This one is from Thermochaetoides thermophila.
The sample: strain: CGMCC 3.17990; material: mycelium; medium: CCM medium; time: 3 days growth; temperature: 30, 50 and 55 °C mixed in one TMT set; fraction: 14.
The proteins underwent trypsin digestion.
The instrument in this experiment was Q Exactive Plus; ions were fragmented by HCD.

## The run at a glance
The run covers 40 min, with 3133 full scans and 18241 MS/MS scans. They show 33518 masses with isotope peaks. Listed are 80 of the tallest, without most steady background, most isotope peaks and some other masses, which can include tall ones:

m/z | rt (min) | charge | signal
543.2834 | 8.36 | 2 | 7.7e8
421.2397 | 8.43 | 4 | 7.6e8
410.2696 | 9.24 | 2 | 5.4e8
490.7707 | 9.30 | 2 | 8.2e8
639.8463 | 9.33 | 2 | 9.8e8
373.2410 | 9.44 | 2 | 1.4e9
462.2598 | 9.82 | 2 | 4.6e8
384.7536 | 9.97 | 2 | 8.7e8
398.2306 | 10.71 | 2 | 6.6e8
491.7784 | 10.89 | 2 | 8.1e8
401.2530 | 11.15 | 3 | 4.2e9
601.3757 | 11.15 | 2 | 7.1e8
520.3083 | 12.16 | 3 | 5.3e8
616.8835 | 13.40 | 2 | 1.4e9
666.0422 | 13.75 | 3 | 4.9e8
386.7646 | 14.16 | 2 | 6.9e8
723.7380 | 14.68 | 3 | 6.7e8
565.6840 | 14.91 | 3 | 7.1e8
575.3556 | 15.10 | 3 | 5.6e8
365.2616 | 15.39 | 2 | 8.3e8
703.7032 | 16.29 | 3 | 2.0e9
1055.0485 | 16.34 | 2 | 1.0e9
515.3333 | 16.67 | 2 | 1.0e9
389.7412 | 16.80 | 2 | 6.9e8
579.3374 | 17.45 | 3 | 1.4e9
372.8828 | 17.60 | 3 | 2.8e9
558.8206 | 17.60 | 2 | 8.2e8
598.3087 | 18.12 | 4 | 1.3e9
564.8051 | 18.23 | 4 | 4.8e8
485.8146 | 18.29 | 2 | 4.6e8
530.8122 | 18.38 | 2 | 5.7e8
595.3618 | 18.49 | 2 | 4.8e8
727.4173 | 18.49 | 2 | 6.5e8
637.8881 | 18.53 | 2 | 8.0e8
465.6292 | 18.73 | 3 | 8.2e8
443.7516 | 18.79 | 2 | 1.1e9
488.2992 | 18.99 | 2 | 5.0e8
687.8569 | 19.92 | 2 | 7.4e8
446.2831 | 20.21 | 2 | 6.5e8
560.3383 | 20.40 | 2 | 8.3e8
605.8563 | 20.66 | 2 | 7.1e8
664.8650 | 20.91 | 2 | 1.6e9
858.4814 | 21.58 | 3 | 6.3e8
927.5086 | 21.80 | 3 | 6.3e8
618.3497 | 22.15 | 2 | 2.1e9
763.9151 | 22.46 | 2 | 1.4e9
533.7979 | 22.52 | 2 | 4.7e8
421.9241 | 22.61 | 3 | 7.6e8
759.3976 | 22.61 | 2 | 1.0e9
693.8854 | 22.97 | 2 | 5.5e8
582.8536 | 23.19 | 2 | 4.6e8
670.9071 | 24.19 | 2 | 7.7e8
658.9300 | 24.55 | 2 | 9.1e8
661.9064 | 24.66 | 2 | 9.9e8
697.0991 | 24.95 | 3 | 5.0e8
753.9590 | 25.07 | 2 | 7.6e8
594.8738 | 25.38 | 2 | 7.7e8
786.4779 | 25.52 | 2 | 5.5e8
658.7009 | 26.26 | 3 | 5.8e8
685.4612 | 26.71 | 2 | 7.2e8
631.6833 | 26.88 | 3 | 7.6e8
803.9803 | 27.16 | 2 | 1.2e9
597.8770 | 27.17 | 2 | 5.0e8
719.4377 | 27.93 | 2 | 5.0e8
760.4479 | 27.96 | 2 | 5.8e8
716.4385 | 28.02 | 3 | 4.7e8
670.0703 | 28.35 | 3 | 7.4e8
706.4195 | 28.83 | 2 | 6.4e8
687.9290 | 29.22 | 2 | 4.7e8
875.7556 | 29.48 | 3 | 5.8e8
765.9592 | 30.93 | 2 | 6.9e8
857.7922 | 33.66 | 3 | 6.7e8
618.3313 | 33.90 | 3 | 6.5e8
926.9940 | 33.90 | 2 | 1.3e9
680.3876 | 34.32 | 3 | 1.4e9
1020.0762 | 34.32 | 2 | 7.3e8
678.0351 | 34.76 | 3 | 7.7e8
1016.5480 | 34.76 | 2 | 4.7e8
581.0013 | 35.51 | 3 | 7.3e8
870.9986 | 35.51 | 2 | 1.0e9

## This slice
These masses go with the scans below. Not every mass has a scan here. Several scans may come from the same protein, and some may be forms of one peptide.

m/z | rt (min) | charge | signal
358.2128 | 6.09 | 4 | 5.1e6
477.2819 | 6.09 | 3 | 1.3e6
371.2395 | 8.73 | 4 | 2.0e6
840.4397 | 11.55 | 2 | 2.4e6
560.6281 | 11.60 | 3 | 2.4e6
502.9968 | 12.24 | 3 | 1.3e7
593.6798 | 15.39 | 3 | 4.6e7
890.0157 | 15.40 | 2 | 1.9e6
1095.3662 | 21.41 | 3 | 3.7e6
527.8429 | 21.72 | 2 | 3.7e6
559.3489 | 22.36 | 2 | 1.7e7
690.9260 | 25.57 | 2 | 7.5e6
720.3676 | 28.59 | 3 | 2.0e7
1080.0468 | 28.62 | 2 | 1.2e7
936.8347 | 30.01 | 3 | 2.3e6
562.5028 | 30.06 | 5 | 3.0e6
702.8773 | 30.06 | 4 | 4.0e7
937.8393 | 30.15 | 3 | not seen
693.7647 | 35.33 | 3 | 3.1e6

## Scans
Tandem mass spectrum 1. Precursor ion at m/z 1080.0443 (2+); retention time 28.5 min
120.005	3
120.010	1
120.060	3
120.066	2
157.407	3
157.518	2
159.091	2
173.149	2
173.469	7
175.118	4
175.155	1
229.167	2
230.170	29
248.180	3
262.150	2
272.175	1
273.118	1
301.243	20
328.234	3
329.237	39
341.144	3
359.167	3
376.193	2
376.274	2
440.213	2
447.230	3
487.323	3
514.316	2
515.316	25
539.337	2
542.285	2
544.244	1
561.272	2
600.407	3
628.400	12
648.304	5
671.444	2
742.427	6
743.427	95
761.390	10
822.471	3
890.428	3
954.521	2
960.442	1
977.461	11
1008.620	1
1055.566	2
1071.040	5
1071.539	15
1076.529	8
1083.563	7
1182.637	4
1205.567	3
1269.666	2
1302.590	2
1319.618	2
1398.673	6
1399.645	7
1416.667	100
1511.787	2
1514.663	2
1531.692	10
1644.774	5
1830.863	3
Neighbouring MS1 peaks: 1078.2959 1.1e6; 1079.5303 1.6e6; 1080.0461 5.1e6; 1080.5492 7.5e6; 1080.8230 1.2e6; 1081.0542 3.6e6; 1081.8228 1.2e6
Peptide: [TMT6plex]-VWLDPNEVSEISNANSR
Match confidence: high
Protein: Ribosomal protein L19 (CTHT_0047080, G0S9T3, Chaetomium thermophilum)
Matched peaks: immonium W 159.091, y1 175.118, cleaved tag 230.170, y2 262.150, internal-SNA 273.118, a1 301.243, b1 329.237, internal-PNE 341.144, y3-NH3 359.167, y3 376.193, internal-LDPN 440.213, y4 447.230, a2 487.323, b2 515.316, y5-NH3 544.244, y5 561.272, a3 600.407, b3 628.400, y6 648.304, b4 743.427, y7 761.390, b5-H2O 822.471, y8 890.428, b6 954.521, y9-NH3 960.442, y9 977.461, a7 1055.566, p-H2O 2+ 1071.040, p-NH3 2+ 1071.539, y10 1076.529, b7 1083.563, b8 1182.637, y11 1205.567, b9 1269.666, y12-NH3 1302.590, y12 1319.618, y13-NH3 1399.645, y13 1416.667, b11 1511.787, y14-NH3 1514.663, y14 1531.692, y15 1644.774, y16 1830.863

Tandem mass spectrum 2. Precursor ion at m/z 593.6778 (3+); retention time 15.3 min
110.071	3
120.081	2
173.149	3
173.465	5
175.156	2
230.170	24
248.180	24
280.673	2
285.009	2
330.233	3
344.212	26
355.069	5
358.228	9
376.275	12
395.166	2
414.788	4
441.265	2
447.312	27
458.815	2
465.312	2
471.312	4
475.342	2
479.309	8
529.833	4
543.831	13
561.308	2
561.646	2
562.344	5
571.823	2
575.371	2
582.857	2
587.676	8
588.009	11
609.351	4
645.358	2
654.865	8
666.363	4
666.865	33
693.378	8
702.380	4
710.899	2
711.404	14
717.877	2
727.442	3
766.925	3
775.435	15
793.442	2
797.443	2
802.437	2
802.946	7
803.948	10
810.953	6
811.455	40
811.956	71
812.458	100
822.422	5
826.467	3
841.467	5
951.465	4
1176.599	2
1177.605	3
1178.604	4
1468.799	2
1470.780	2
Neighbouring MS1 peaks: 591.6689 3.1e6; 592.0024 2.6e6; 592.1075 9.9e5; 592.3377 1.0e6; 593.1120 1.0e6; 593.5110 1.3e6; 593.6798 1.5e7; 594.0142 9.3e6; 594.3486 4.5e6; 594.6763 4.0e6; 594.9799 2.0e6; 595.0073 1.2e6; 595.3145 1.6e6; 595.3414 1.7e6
Peptide: [TMT6plex]-QIK[TMT6plex]EEMDAK[TMT6plex]
Match confidence: high
Protein: Ribosomal protein L19 (CTHT_0047080, G0S9T3, Chaetomium thermophilum)
Matched peaks: cleaved tag 230.170, a1 330.233, b1 358.228, y1 376.275, b3 2+ 414.788, y2 447.312, b2 471.312, b4 2+ 479.309, b5 2+ 543.831, y3 562.344, p-H2O 3+ 587.676, p-NH3 3+ 588.009, b6 2+ 609.351, y7 2+ 654.865, b7 2+ 666.865, y4 693.378, b8 2+ 702.380, y8 2+ 711.404, y5 822.422, y6 951.465

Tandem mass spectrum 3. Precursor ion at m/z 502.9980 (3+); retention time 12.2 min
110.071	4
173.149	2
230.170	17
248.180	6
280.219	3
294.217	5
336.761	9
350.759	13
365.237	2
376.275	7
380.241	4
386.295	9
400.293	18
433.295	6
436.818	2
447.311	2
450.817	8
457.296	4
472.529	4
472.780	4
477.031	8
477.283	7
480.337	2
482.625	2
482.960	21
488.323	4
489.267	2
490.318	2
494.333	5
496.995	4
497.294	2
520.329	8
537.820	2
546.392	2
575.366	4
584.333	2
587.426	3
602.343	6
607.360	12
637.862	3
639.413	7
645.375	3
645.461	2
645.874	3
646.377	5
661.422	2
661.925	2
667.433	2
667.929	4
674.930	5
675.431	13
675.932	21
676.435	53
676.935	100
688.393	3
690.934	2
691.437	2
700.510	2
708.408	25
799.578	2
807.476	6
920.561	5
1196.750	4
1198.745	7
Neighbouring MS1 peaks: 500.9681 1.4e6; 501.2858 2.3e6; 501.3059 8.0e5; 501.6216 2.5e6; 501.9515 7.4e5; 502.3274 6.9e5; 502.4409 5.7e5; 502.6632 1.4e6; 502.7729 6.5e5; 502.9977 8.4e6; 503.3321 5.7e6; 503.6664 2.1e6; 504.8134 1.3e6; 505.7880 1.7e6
Peptide: [TMT6plex]-K[TMT6plex]LVTSSGK[TMT6plex]
Match confidence: high
Protein: Secreted protein (CTHT_0071970, G0SFS7, Chaetomium thermophilum)
Matched peaks: cleaved tag 230.170, b1 2+ 294.217, b2 2+ 350.759, y1 376.275, b3 2+ 400.293, y2 433.295, b4 2+ 450.817, b5 2+ 494.333, p-H2O 3+ 496.995, y3 520.329, b1 587.426, y4 607.360, b2 700.510, y5 708.408, b3 799.578, y6 807.476, y7 920.561

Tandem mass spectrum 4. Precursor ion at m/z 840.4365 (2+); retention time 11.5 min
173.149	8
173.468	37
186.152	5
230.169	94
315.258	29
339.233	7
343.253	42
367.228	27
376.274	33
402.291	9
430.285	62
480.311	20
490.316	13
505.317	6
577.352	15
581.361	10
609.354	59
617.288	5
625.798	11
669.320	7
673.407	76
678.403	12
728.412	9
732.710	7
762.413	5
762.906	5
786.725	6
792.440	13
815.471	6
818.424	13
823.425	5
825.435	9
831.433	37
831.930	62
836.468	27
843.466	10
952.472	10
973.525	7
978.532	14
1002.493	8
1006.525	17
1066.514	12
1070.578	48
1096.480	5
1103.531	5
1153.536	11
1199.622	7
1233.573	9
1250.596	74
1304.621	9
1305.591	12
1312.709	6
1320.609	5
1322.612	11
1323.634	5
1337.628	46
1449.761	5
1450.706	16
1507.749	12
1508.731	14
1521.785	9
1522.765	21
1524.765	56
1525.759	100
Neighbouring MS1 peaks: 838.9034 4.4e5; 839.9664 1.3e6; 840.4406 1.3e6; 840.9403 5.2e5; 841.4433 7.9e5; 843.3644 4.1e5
Peptide: [TMT6plex]-LSPSNC[Carbamidomethyl]NTSNK[TMT6plex]
Match confidence: high
Protein: Secreted protein (CTHT_0071970, G0SFS7, Chaetomium thermophilum)
Matched peaks: cleaved tag 230.169, a1 315.258, b1 343.253, y1 376.274, a2 402.291, b2 430.285, y2 490.316, y3 577.352, y9-NH3 2+ 617.288, y9 2+ 625.798, y10 2+ 669.320, y4 678.403, b5 728.412, y5 792.440, p-H2O 2+ 831.433, p-NH3 2+ 831.930, y6 952.472, b7 1002.493, y7 1066.514, b8 1103.531, y8 1153.536, y9-NH3 1233.573, y9 1250.596, b10 1304.621, y10-NH3 1320.609, y10 1337.628

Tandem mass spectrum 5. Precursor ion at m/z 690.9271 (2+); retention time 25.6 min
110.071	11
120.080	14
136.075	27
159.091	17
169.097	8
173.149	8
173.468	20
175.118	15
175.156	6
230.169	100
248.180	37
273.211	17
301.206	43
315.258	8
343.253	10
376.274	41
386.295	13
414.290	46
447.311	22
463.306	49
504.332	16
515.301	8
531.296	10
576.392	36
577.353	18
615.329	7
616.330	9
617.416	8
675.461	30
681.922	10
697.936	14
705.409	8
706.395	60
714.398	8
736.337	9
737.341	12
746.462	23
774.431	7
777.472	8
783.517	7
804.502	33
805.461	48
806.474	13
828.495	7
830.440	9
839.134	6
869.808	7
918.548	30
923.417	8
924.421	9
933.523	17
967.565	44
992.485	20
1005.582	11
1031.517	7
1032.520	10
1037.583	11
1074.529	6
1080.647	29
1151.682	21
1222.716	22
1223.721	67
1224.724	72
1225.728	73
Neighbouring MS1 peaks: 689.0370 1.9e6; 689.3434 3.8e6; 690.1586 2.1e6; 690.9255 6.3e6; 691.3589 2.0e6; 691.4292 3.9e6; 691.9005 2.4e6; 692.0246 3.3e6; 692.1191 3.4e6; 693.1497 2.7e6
Peptide: [TMT6plex]-ALYEVISK[TMT6plex]
Match confidence: high
Protein: Ribosomal protein L19 (CTHT_0047080, G0S9T3, Chaetomium thermophilum)
Matched peaks: immonium Y 136.075, cleaved tag 230.169, a1 273.211, b1 301.206, y1 376.274, a2 386.295, b2 414.290, y2 463.306, y3 576.392, b3 577.353, y4 675.461, p-H2O 2+ 681.922, b4 706.395, a5 777.472, y5 804.502, b5 805.461, b6 918.548, y6 967.565, b7 1005.582, y7 1080.647

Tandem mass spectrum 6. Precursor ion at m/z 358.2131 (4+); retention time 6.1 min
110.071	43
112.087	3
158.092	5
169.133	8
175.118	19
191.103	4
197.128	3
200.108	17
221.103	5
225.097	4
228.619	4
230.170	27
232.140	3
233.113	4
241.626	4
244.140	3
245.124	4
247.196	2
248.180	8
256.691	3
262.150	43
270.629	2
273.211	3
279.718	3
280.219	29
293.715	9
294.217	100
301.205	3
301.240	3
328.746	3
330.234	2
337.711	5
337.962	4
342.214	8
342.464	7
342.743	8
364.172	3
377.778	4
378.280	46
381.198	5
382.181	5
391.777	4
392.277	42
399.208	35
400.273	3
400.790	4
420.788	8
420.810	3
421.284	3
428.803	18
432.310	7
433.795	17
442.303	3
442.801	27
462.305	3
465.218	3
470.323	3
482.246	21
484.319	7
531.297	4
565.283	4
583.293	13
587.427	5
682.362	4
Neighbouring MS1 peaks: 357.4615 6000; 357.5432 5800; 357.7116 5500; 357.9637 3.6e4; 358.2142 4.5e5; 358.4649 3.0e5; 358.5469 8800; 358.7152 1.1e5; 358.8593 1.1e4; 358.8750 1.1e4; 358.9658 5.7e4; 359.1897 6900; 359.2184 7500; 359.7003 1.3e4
Peptide: [TMT6plex]-K[TMT6plex]PVTM[Oxidation]HSR
Match confidence: high
Protein: Ribosomal protein L19 (CTHT_0047080, G0S9T3, Chaetomium thermophilum)
Matched peaks: immonium H 110.071, immonium R-NH3 112.087, y1-NH3 158.092, internal-PV-CO 169.133, y1 175.118, y3-H2O 2+ 191.103, internal-PV 197.128, y3 2+ 200.108, internal-HS 225.097, cleaved tag 230.170, y2-H2O 244.140, y2-NH3 245.124, y2 262.150, b1 2+ 294.217, p-CH4SO 4+ 342.214, p-CH4SO 4+ isotope 342.464, b2 2+ 342.743, y3-H2O 381.198, y3-NH3 382.181, b3 2+ 392.277, y3 399.208, b4-H2O 2+ 433.795, b4 2+ 442.801, y4-CH4SO 482.246, y5-CH4SO 583.293, b1 587.427, y6-CH4SO 682.362

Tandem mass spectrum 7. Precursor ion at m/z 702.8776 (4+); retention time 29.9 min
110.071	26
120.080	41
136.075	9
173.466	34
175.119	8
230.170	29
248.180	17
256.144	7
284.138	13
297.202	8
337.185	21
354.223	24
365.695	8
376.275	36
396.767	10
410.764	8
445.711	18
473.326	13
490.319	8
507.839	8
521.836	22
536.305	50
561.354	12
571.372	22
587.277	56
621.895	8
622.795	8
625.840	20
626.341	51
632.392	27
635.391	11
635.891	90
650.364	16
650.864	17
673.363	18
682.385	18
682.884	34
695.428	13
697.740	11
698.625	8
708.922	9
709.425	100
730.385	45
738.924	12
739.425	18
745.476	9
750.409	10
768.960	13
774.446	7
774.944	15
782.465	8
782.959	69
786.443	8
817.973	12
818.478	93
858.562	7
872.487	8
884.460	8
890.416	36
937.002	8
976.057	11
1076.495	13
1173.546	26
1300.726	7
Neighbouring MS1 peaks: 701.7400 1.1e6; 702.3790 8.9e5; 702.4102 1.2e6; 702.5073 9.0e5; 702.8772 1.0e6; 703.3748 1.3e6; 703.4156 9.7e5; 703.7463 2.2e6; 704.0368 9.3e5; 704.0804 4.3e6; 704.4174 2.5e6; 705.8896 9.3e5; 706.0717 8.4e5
Peptide: [TMT6plex]-SGK[TMT6plex]PTLVEFFAPWC[Carbamidomethyl]GHC[Carbamidomethyl]K[TMT6plex]
Match confidence: high
Protein: protein disulfide-isomerase (CTHT_0065740, G0SGB6, Chaetomium thermophilum)
Matched peaks: immonium H 110.071, immonium F 120.080, cleaved tag 230.170, internal-PW-CO 256.144, internal-PW 284.138, y3 2+ 337.185, y4 2+ 365.695, y1 376.275, y5 2+ 445.711, b6 2+ 521.836, y2 536.305, b7 2+ 571.372, y7 2+ 587.277, y8 2+ 622.795, b8 2+ 635.891, y3 673.363, p-NH3 4+ 698.625, b9 2+ 709.425, y4 730.385, b10-NH3 2+ 774.446, b10 2+ 782.959, b11 2+ 818.478, y5 890.416, y6 1076.495, y7 1173.546

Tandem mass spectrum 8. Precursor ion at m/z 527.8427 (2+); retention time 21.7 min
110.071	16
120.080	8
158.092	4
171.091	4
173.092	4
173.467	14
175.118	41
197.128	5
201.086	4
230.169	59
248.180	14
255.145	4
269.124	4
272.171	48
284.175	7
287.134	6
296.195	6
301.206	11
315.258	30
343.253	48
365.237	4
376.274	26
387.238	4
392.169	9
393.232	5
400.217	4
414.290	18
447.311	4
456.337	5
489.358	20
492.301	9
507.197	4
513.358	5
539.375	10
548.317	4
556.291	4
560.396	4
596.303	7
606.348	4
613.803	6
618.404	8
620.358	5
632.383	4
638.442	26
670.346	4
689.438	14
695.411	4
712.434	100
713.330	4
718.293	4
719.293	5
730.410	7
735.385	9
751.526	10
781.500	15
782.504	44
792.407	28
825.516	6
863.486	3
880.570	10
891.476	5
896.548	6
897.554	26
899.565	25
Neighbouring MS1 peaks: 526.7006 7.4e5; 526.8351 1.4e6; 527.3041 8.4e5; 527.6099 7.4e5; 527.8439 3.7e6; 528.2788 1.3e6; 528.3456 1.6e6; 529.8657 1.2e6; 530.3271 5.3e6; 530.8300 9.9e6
Peptide: [TMT6plex]-IPVVIER
Match confidence: high
Protein: Ribosomal protein L19 (CTHT_0047080, G0S9T3, Chaetomium thermophilum)
Matched peaks: y1-NH3 158.092, y1 175.118, cleaved tag 230.169, y2-NH3 287.134, internal-PVV 296.195, a1 315.258, b1 343.253, y3-NH3 400.217, b3 539.375, b4 638.442, y6-NH3 695.411, y6 712.434, b5 751.526, b6 880.570
Another precursor seems to contribute: [TMT6plex]-YVQDGVAELK[TMT6plex] [z=3] - y1 376.274, y2 489.358, b2 492.301, y3 618.404, b3 620.358, y4 689.438, b4 735.385, b5 792.407, b6 891.476

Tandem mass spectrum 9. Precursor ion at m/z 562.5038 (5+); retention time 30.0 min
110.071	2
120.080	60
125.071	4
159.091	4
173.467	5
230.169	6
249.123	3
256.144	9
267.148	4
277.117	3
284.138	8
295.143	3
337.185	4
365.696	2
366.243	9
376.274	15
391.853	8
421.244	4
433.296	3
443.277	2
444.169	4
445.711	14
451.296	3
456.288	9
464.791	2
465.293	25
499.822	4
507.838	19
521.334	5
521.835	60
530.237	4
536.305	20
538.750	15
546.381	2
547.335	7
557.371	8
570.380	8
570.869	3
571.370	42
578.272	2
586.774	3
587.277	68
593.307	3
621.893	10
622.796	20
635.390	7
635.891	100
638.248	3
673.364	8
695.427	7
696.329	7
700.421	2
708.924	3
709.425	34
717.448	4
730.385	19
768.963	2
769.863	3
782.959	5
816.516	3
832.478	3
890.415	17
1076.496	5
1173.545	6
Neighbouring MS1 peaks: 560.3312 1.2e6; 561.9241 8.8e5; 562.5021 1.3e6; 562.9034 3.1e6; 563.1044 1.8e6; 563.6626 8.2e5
The same neutral mass as scan 7, in a different charge state and at about the same time. Shared peaks include that scan's y4, y4 2+, y5, y5 2+, y6, y7, y7 2+ and y8 2+.
Peptide: [TMT6plex]-SGK[TMT6plex]PTLVEFFAPWC[Carbamidomethyl]GHC[Carbamidomethyl]K[TMT6plex]
Match confidence: high
Protein: protein disulfide-isomerase (CTHT_0065740, G0SGB6, Chaetomium thermophilum)
Matched peaks: immonium H 110.071, immonium F 120.080, immonium W 159.091, cleaved tag 230.169, internal-EF-CO 249.123, internal-PW-CO 256.144, internal-FF-CO 267.148, internal-EF 277.117, internal-PW 284.138, internal-FF 295.143, y3 2+ 337.185, y4 2+ 365.696, b3 2+ 366.243, y1 376.274, y7 3+ 391.853, internal-PWC[Carbamidomethyl] 444.169, y5 2+ 445.711, b5-H2O 2+ 456.288, b5 2+ 465.293, b6 2+ 521.835, y6-NH3 2+ 530.237, y2 536.305, y6 2+ 538.750, b7 2+ 571.370, y7 2+ 587.277, y8 2+ 622.796, b8 2+ 635.891, internal-PWC[Carbamidomethyl]GH 638.248, y3 673.364, y9 2+ 696.329, b9-H2O 2+ 700.421, b9 2+ 709.425, y4 730.385, y10 2+ 769.863, b10 2+ 782.959, y5 890.415, y6 1076.496, y7 1173.545

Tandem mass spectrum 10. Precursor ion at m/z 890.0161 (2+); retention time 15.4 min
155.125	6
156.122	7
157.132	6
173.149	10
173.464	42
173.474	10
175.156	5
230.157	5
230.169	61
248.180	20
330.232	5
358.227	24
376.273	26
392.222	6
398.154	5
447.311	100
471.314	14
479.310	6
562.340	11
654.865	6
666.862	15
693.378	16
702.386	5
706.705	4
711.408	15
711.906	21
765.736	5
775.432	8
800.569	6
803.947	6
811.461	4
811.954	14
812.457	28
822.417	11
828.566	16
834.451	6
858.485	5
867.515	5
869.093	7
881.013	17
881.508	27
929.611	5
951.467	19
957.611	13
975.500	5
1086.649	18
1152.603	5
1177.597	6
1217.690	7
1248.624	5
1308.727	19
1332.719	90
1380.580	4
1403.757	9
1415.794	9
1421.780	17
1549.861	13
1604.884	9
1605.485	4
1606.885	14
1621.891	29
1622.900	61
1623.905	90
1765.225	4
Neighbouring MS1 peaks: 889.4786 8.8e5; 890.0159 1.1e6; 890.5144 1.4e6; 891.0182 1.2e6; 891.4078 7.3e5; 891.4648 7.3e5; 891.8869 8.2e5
Same neutral mass as scan 2, at another charge and at about the same time. Shared peaks include that scan's y1, y2, y3, y4, y5, y6, y7 2+ and y8 2+.
Peptide: [TMT6plex]-QIK[TMT6plex]EEMDAK[TMT6plex]
Match confidence: high
Protein: Ribosomal protein L19 (CTHT_0047080, G0S9T3, Chaetomium thermophilum)
Matched peaks: cleaved tag 230.169, a1 330.232, b1 358.227, y1 376.273, y2 447.311, b2 471.314, b4 2+ 479.310, y3 562.340, y7 2+ 654.865, b7 2+ 666.862, y4 693.378, b8 2+ 702.386, y8 2+ 711.408, y8 2+ isotope 711.906, a3 800.569, y5 822.417, b3 828.566, p-H2O 2+ 881.013, p-NH3 2+ 881.508, a4 929.611, y6 951.467, b4 957.611, b5 1086.649, b6 1217.690, y7 1308.727, b7 1332.719, b8 1403.757, y8 1421.780

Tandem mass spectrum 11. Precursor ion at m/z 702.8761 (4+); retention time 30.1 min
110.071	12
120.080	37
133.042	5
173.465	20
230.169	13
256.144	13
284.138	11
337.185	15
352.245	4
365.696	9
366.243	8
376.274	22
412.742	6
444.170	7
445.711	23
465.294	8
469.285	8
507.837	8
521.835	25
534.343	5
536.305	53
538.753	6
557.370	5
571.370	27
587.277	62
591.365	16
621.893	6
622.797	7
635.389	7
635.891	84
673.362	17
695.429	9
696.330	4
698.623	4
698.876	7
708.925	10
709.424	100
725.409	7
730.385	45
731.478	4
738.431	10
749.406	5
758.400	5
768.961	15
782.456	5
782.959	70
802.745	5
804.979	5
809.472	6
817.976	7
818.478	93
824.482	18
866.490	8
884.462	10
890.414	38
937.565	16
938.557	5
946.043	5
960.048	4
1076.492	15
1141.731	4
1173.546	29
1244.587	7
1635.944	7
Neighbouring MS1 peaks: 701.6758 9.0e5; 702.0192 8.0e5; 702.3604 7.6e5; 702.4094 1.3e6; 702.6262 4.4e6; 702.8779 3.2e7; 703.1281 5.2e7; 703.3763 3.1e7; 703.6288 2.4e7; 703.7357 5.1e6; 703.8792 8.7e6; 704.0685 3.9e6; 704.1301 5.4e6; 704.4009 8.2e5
The same precursor as scan 7 and at about the same time. The peaks in common include scan 7's y4, y4 2+, y5, y5 2+, y6, y7, y7 2+ and y8 2+.
Peptide: [TMT6plex]-SGK[TMT6plex]PTLVEFFAPWC[Carbamidomethyl]GHC[Carbamidomethyl]K[TMT6plex]
Match confidence: high
Protein: protein disulfide-isomerase (CTHT_0065740, G0SGB6, Chaetomium thermophilum)
Matched peaks: immonium H 110.071, immonium F 120.080, immonium C(cam) 133.042, cleaved tag 230.169, internal-PW-CO 256.144, internal-PW 284.138, y3 2+ 337.185, y4 2+ 365.696, b3 2+ 366.243, y1 376.274, internal-PWC[Carbamidomethyl] 444.170, y5 2+ 445.711, b5 2+ 465.294, b6 2+ 521.835, y2 536.305, y6 2+ 538.753, b7 2+ 571.370, y7 2+ 587.277, y8 2+ 622.797, b8 2+ 635.891, y3 673.362, y9 2+ 696.330, p-NH3 4+ 698.623, p-NH3 4+ isotope 698.876, b9 2+ 709.424, y4 730.385, b3 731.478, b16 3+ 758.400, b10 2+ 782.959, b11-H2O 2+ 809.472, b11 2+ 818.478, y5 890.414, b13 2+ 960.048, y6 1076.492, b7 1141.731, y7 1173.546, y8 1244.587, b11 1635.944

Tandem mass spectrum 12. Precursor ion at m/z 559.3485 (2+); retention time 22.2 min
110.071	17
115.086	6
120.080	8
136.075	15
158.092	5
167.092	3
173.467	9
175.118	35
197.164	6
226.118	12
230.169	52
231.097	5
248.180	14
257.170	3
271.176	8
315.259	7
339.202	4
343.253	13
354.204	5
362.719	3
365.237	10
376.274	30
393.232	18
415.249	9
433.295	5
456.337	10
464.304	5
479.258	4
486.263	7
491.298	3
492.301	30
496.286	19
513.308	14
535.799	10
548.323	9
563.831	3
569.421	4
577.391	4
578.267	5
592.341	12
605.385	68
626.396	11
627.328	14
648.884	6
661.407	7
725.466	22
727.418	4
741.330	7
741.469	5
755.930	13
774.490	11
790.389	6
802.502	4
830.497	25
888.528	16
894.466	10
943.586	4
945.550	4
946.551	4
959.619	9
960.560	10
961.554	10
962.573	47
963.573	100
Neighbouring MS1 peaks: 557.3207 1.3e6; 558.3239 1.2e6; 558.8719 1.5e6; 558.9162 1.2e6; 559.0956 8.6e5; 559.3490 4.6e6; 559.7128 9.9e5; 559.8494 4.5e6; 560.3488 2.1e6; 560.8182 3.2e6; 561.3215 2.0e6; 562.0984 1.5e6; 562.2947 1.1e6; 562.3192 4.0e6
Peptide: [TMT6plex]-YVIPQIR
Match confidence: high
Protein: Secreted protein (CTHT_0071970, G0SFS7, Chaetomium thermophilum)
Matched peaks: immonium Y 136.075, y1-NH3 158.092, y1 175.118, cleaved tag 230.169, y2-NH3 271.176, internal-IPQ 339.202, a1 365.237, b1 393.232, a2 464.304, b2 492.301, y4-NH3 496.286, y4 513.308, a3 577.391, b3 605.385, y5 626.396, y6 725.466, a5 802.502, b5 830.497, b6 943.586

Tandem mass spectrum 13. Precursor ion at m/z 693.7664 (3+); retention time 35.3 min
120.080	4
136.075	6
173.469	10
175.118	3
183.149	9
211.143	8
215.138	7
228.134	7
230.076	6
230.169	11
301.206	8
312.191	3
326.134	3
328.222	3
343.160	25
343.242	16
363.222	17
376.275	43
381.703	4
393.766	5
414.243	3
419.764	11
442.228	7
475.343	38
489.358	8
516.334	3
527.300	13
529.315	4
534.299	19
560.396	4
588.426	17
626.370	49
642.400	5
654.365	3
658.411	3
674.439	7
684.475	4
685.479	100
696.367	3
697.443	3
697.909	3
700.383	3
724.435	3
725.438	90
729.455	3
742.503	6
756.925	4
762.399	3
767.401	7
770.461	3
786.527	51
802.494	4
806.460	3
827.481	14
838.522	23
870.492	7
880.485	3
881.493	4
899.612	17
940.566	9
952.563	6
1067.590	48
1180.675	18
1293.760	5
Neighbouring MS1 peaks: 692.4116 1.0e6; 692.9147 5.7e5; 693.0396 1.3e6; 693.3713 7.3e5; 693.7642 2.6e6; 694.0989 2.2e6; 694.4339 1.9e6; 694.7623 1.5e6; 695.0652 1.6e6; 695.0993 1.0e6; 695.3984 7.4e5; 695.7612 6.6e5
Peptide: [TMT6plex]-APEVVLNDLITPLVK[TMT6plex]
Match confidence: high
Protein: Ribosomal protein L19 (CTHT_0047080, G0S9T3, Chaetomium thermophilum)
Matched peaks: internal-PL-CO 183.149, internal-PL 211.143, internal-IT 215.138, internal-LN 228.134, internal-ND 230.076, cleaved tag 230.169, b1 301.206, internal-ITP 312.191, internal-LIT 328.222, internal-LND 343.160, y4 2+ 343.242, y1 376.275, y5 2+ 393.766, internal-VLND 442.228, y2 475.343, b3 527.300, y3 588.426, b4 626.370, y4 685.479, a5 697.443, b5 725.438, y5 786.527, b6 838.522, y6 899.612, b7 952.563, b8 1067.590, b9 1180.675, b10 1293.760
Another precursor seems to contribute: [TMT6plex]-EAVIQGIINLQNALK[TMT6plex] [z=3] - y2 489.358, b3 529.315, y3 560.396, b4 642.400, y4 674.439, b5 770.461, y5 802.494, b6 827.481, b7 940.566

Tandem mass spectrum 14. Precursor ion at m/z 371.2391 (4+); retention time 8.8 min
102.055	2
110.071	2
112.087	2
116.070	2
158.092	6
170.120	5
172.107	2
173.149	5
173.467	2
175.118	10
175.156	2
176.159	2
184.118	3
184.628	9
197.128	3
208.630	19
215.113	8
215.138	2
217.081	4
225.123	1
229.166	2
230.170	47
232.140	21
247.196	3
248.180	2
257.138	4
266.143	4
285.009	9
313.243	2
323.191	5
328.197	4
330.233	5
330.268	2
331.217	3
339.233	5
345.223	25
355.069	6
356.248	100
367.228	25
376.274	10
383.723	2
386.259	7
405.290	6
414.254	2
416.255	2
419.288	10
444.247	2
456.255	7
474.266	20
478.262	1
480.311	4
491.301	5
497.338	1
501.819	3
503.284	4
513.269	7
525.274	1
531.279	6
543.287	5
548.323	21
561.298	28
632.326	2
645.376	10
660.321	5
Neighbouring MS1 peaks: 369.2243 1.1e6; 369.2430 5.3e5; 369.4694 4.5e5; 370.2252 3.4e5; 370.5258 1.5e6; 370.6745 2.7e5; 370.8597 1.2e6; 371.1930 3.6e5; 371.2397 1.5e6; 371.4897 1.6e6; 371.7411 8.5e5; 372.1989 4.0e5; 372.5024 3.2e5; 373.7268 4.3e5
Peptide: [TMT6plex]-HLK[TMT6plex]PGDK[TMT6plex]
Match confidence: high
Protein: Ribosomal protein L19 (CTHT_0047080, G0S9T3, Chaetomium thermophilum)
Matched peaks: immonium H 110.071, b1 2+ 184.118, cleaved tag 230.170, y4 2+ 323.191, b5 3+ 331.217, a1 339.233, b1 367.228, y1 376.274, b3 2+ 419.288, b2 480.311, y2 491.301, y5 2+ 501.819, y3 548.323, y4 645.376

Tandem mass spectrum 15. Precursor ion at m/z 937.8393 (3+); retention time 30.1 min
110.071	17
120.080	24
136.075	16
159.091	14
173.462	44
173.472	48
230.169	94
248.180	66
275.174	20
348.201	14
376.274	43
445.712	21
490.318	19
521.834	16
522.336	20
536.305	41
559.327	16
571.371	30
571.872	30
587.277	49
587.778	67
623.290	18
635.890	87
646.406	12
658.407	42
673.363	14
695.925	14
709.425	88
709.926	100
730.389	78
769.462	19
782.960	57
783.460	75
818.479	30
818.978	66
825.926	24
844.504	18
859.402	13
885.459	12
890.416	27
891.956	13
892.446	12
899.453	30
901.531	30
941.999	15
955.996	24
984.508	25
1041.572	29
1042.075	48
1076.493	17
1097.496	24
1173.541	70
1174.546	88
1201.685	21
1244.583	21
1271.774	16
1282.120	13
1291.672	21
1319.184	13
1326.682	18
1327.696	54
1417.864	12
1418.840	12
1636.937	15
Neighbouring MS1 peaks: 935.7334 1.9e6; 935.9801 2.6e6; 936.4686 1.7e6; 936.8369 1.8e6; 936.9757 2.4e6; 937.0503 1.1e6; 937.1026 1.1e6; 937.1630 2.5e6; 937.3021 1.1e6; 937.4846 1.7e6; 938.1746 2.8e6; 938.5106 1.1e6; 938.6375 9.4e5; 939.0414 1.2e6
Peptide: [TMT6plex]-SGK[TMT6plex]PTLVEFFAPWC[Carbamidomethyl]GHC[Carbamidomethyl]K[TMT6plex] selected as M+3
Match confidence: high
Protein: protein disulfide-isomerase (CTHT_0065740, G0SGB6, Chaetomium thermophilum)
Matched peaks: immonium H 110.071, immonium F 120.080, immonium W 159.091, cleaved tag 230.169, y1 376.274, y5 2+ 445.712, b6 2+ 521.834, b6 2+ isotope 522.336, y2 536.305, b7 2+ 571.371, b7 2+ isotope 571.872, y7 2+ 587.277, y7 2+ isotope 587.778, b8 2+ 635.890, y3 673.363, b9 2+ 709.425, b9 2+ isotope 709.926, y4 730.389, b10 2+ 782.960, b10 2+ isotope 783.460, b11 2+ 818.479, b11 2+ isotope 818.978, y5 890.416, y6 1076.493, y7 1173.541, y7 isotope 1174.546, y8 1244.583

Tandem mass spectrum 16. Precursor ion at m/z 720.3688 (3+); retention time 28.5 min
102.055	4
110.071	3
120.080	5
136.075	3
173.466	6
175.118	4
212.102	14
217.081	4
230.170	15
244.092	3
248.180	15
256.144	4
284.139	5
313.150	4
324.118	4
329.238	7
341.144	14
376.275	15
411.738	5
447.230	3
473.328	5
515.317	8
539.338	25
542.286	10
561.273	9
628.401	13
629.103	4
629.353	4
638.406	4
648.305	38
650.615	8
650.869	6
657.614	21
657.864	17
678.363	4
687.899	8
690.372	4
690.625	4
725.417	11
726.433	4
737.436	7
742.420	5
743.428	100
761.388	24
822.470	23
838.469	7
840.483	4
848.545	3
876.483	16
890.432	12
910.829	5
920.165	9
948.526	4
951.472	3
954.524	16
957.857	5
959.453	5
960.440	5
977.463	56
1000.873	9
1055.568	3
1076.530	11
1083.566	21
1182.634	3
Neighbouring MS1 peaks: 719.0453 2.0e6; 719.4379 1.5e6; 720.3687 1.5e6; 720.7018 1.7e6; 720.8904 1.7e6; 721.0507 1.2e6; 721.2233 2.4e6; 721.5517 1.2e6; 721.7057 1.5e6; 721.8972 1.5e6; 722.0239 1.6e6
Same neutral mass as scan 1, at another charge and at about the same time. Shared peaks include that scan's y1, y4, y5, y6, y7, y8, y9 and y10.
Peptide: [TMT6plex]-VWLDPNEVSEISNANSR
Match confidence: high
Protein: Ribosomal protein L19 (CTHT_0047080, G0S9T3, Chaetomium thermophilum)
Matched peaks: immonium E 102.055, y1 175.118, internal-PN 212.102, internal-SE 217.081, cleaved tag 230.170, internal-NE 244.092, b1 329.238, internal-PNE 341.144, y4 447.230, b2 515.317, y5 561.273, b3 628.401, y6 648.305, b4-H2O 725.417, b4 743.428, y7 761.388, b5-H2O 822.470, b5 840.483, y8 890.432, b6 954.524, y9-H2O 959.453, y9-NH3 960.440, y9 977.463, a7 1055.568, y10 1076.530, b7 1083.566, b8 1182.634

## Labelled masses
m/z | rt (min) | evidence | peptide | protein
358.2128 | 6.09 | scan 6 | [TMT6plex]-K[TMT6plex]PVTM[Oxidation]HSR | Ribosomal protein L19 (G0S9T3)
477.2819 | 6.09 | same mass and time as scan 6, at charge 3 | [TMT6plex]-K[TMT6plex]PVTM[Oxidation]HSR | Ribosomal protein L19 (G0S9T3)
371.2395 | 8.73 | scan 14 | [TMT6plex]-HLK[TMT6plex]PGDK[TMT6plex] | Ribosomal protein L19 (G0S9T3)
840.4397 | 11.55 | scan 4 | [TMT6plex]-LSPSNC[Carbamidomethyl]NTSNK[TMT6plex] | Secreted protein (G0SFS7)
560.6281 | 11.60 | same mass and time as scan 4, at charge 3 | [TMT6plex]-LSPSNC[Carbamidomethyl]NTSNK[TMT6plex] | Secreted protein (G0SFS7)
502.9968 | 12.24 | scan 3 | [TMT6plex]-K[TMT6plex]LVTSSGK[TMT6plex] | Secreted protein (G0SFS7)
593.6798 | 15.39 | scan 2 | [TMT6plex]-QIK[TMT6plex]EEMDAK[TMT6plex] | Ribosomal protein L19 (G0S9T3)
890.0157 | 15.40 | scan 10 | [TMT6plex]-QIK[TMT6plex]EEMDAK[TMT6plex] | Ribosomal protein L19 (G0S9T3)
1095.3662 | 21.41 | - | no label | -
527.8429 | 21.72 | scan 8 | [TMT6plex]-IPVVIER | Ribosomal protein L19 (G0S9T3)
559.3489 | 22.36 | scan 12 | [TMT6plex]-YVIPQIR | Secreted protein (G0SFS7)
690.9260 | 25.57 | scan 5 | [TMT6plex]-ALYEVISK[TMT6plex] | Ribosomal protein L19 (G0S9T3)
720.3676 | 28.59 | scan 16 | [TMT6plex]-VWLDPNEVSEISNANSR | Ribosomal protein L19 (G0S9T3)
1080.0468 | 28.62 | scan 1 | [TMT6plex]-VWLDPNEVSEISNANSR | Ribosomal protein L19 (G0S9T3)
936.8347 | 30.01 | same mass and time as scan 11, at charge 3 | [TMT6plex]-SGK[TMT6plex]PTLVEFFAPWC[Carbamidomethyl]GHC[Carbamidomethyl]K[TMT6plex] | protein disulfide-isomerase (G0SGB6)
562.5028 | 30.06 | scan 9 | [TMT6plex]-SGK[TMT6plex]PTLVEFFAPWC[Carbamidomethyl]GHC[Carbamidomethyl]K[TMT6plex] | protein disulfide-isomerase (G0SGB6)
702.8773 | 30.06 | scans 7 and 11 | [TMT6plex]-SGK[TMT6plex]PTLVEFFAPWC[Carbamidomethyl]GHC[Carbamidomethyl]K[TMT6plex] | protein disulfide-isomerase (G0SGB6)
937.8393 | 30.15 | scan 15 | [TMT6plex]-SGK[TMT6plex]PTLVEFFAPWC[Carbamidomethyl]GHC[Carbamidomethyl]K[TMT6plex] selected as M+3 | protein disulfide-isomerase (G0SGB6)
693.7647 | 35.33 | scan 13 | [TMT6plex]-APEVVLNDLITPLVK[TMT6plex] | Ribosomal protein L19 (G0S9T3)

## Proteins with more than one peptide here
- Scans 1, 2, 5, 6, 8, 10, 13, 14 and 16: 7 peptides of Ribosomal protein L19 (CTHT_0047080, G0S9T3, Chaetomium thermophilum). These scans cover residues 280-294, 1311-1317, 1319-1325, 2386-2393, 2728-2744, 2759-2766 and 2860-2868 of its 2898 residues.
- Scans 3, 4 and 12: 3 peptides of Secreted protein (CTHT_0071970, G0SFS7, Chaetomium thermophilum). These scans cover residues 21-31, 214-220 and 272-279 of its 373 residues.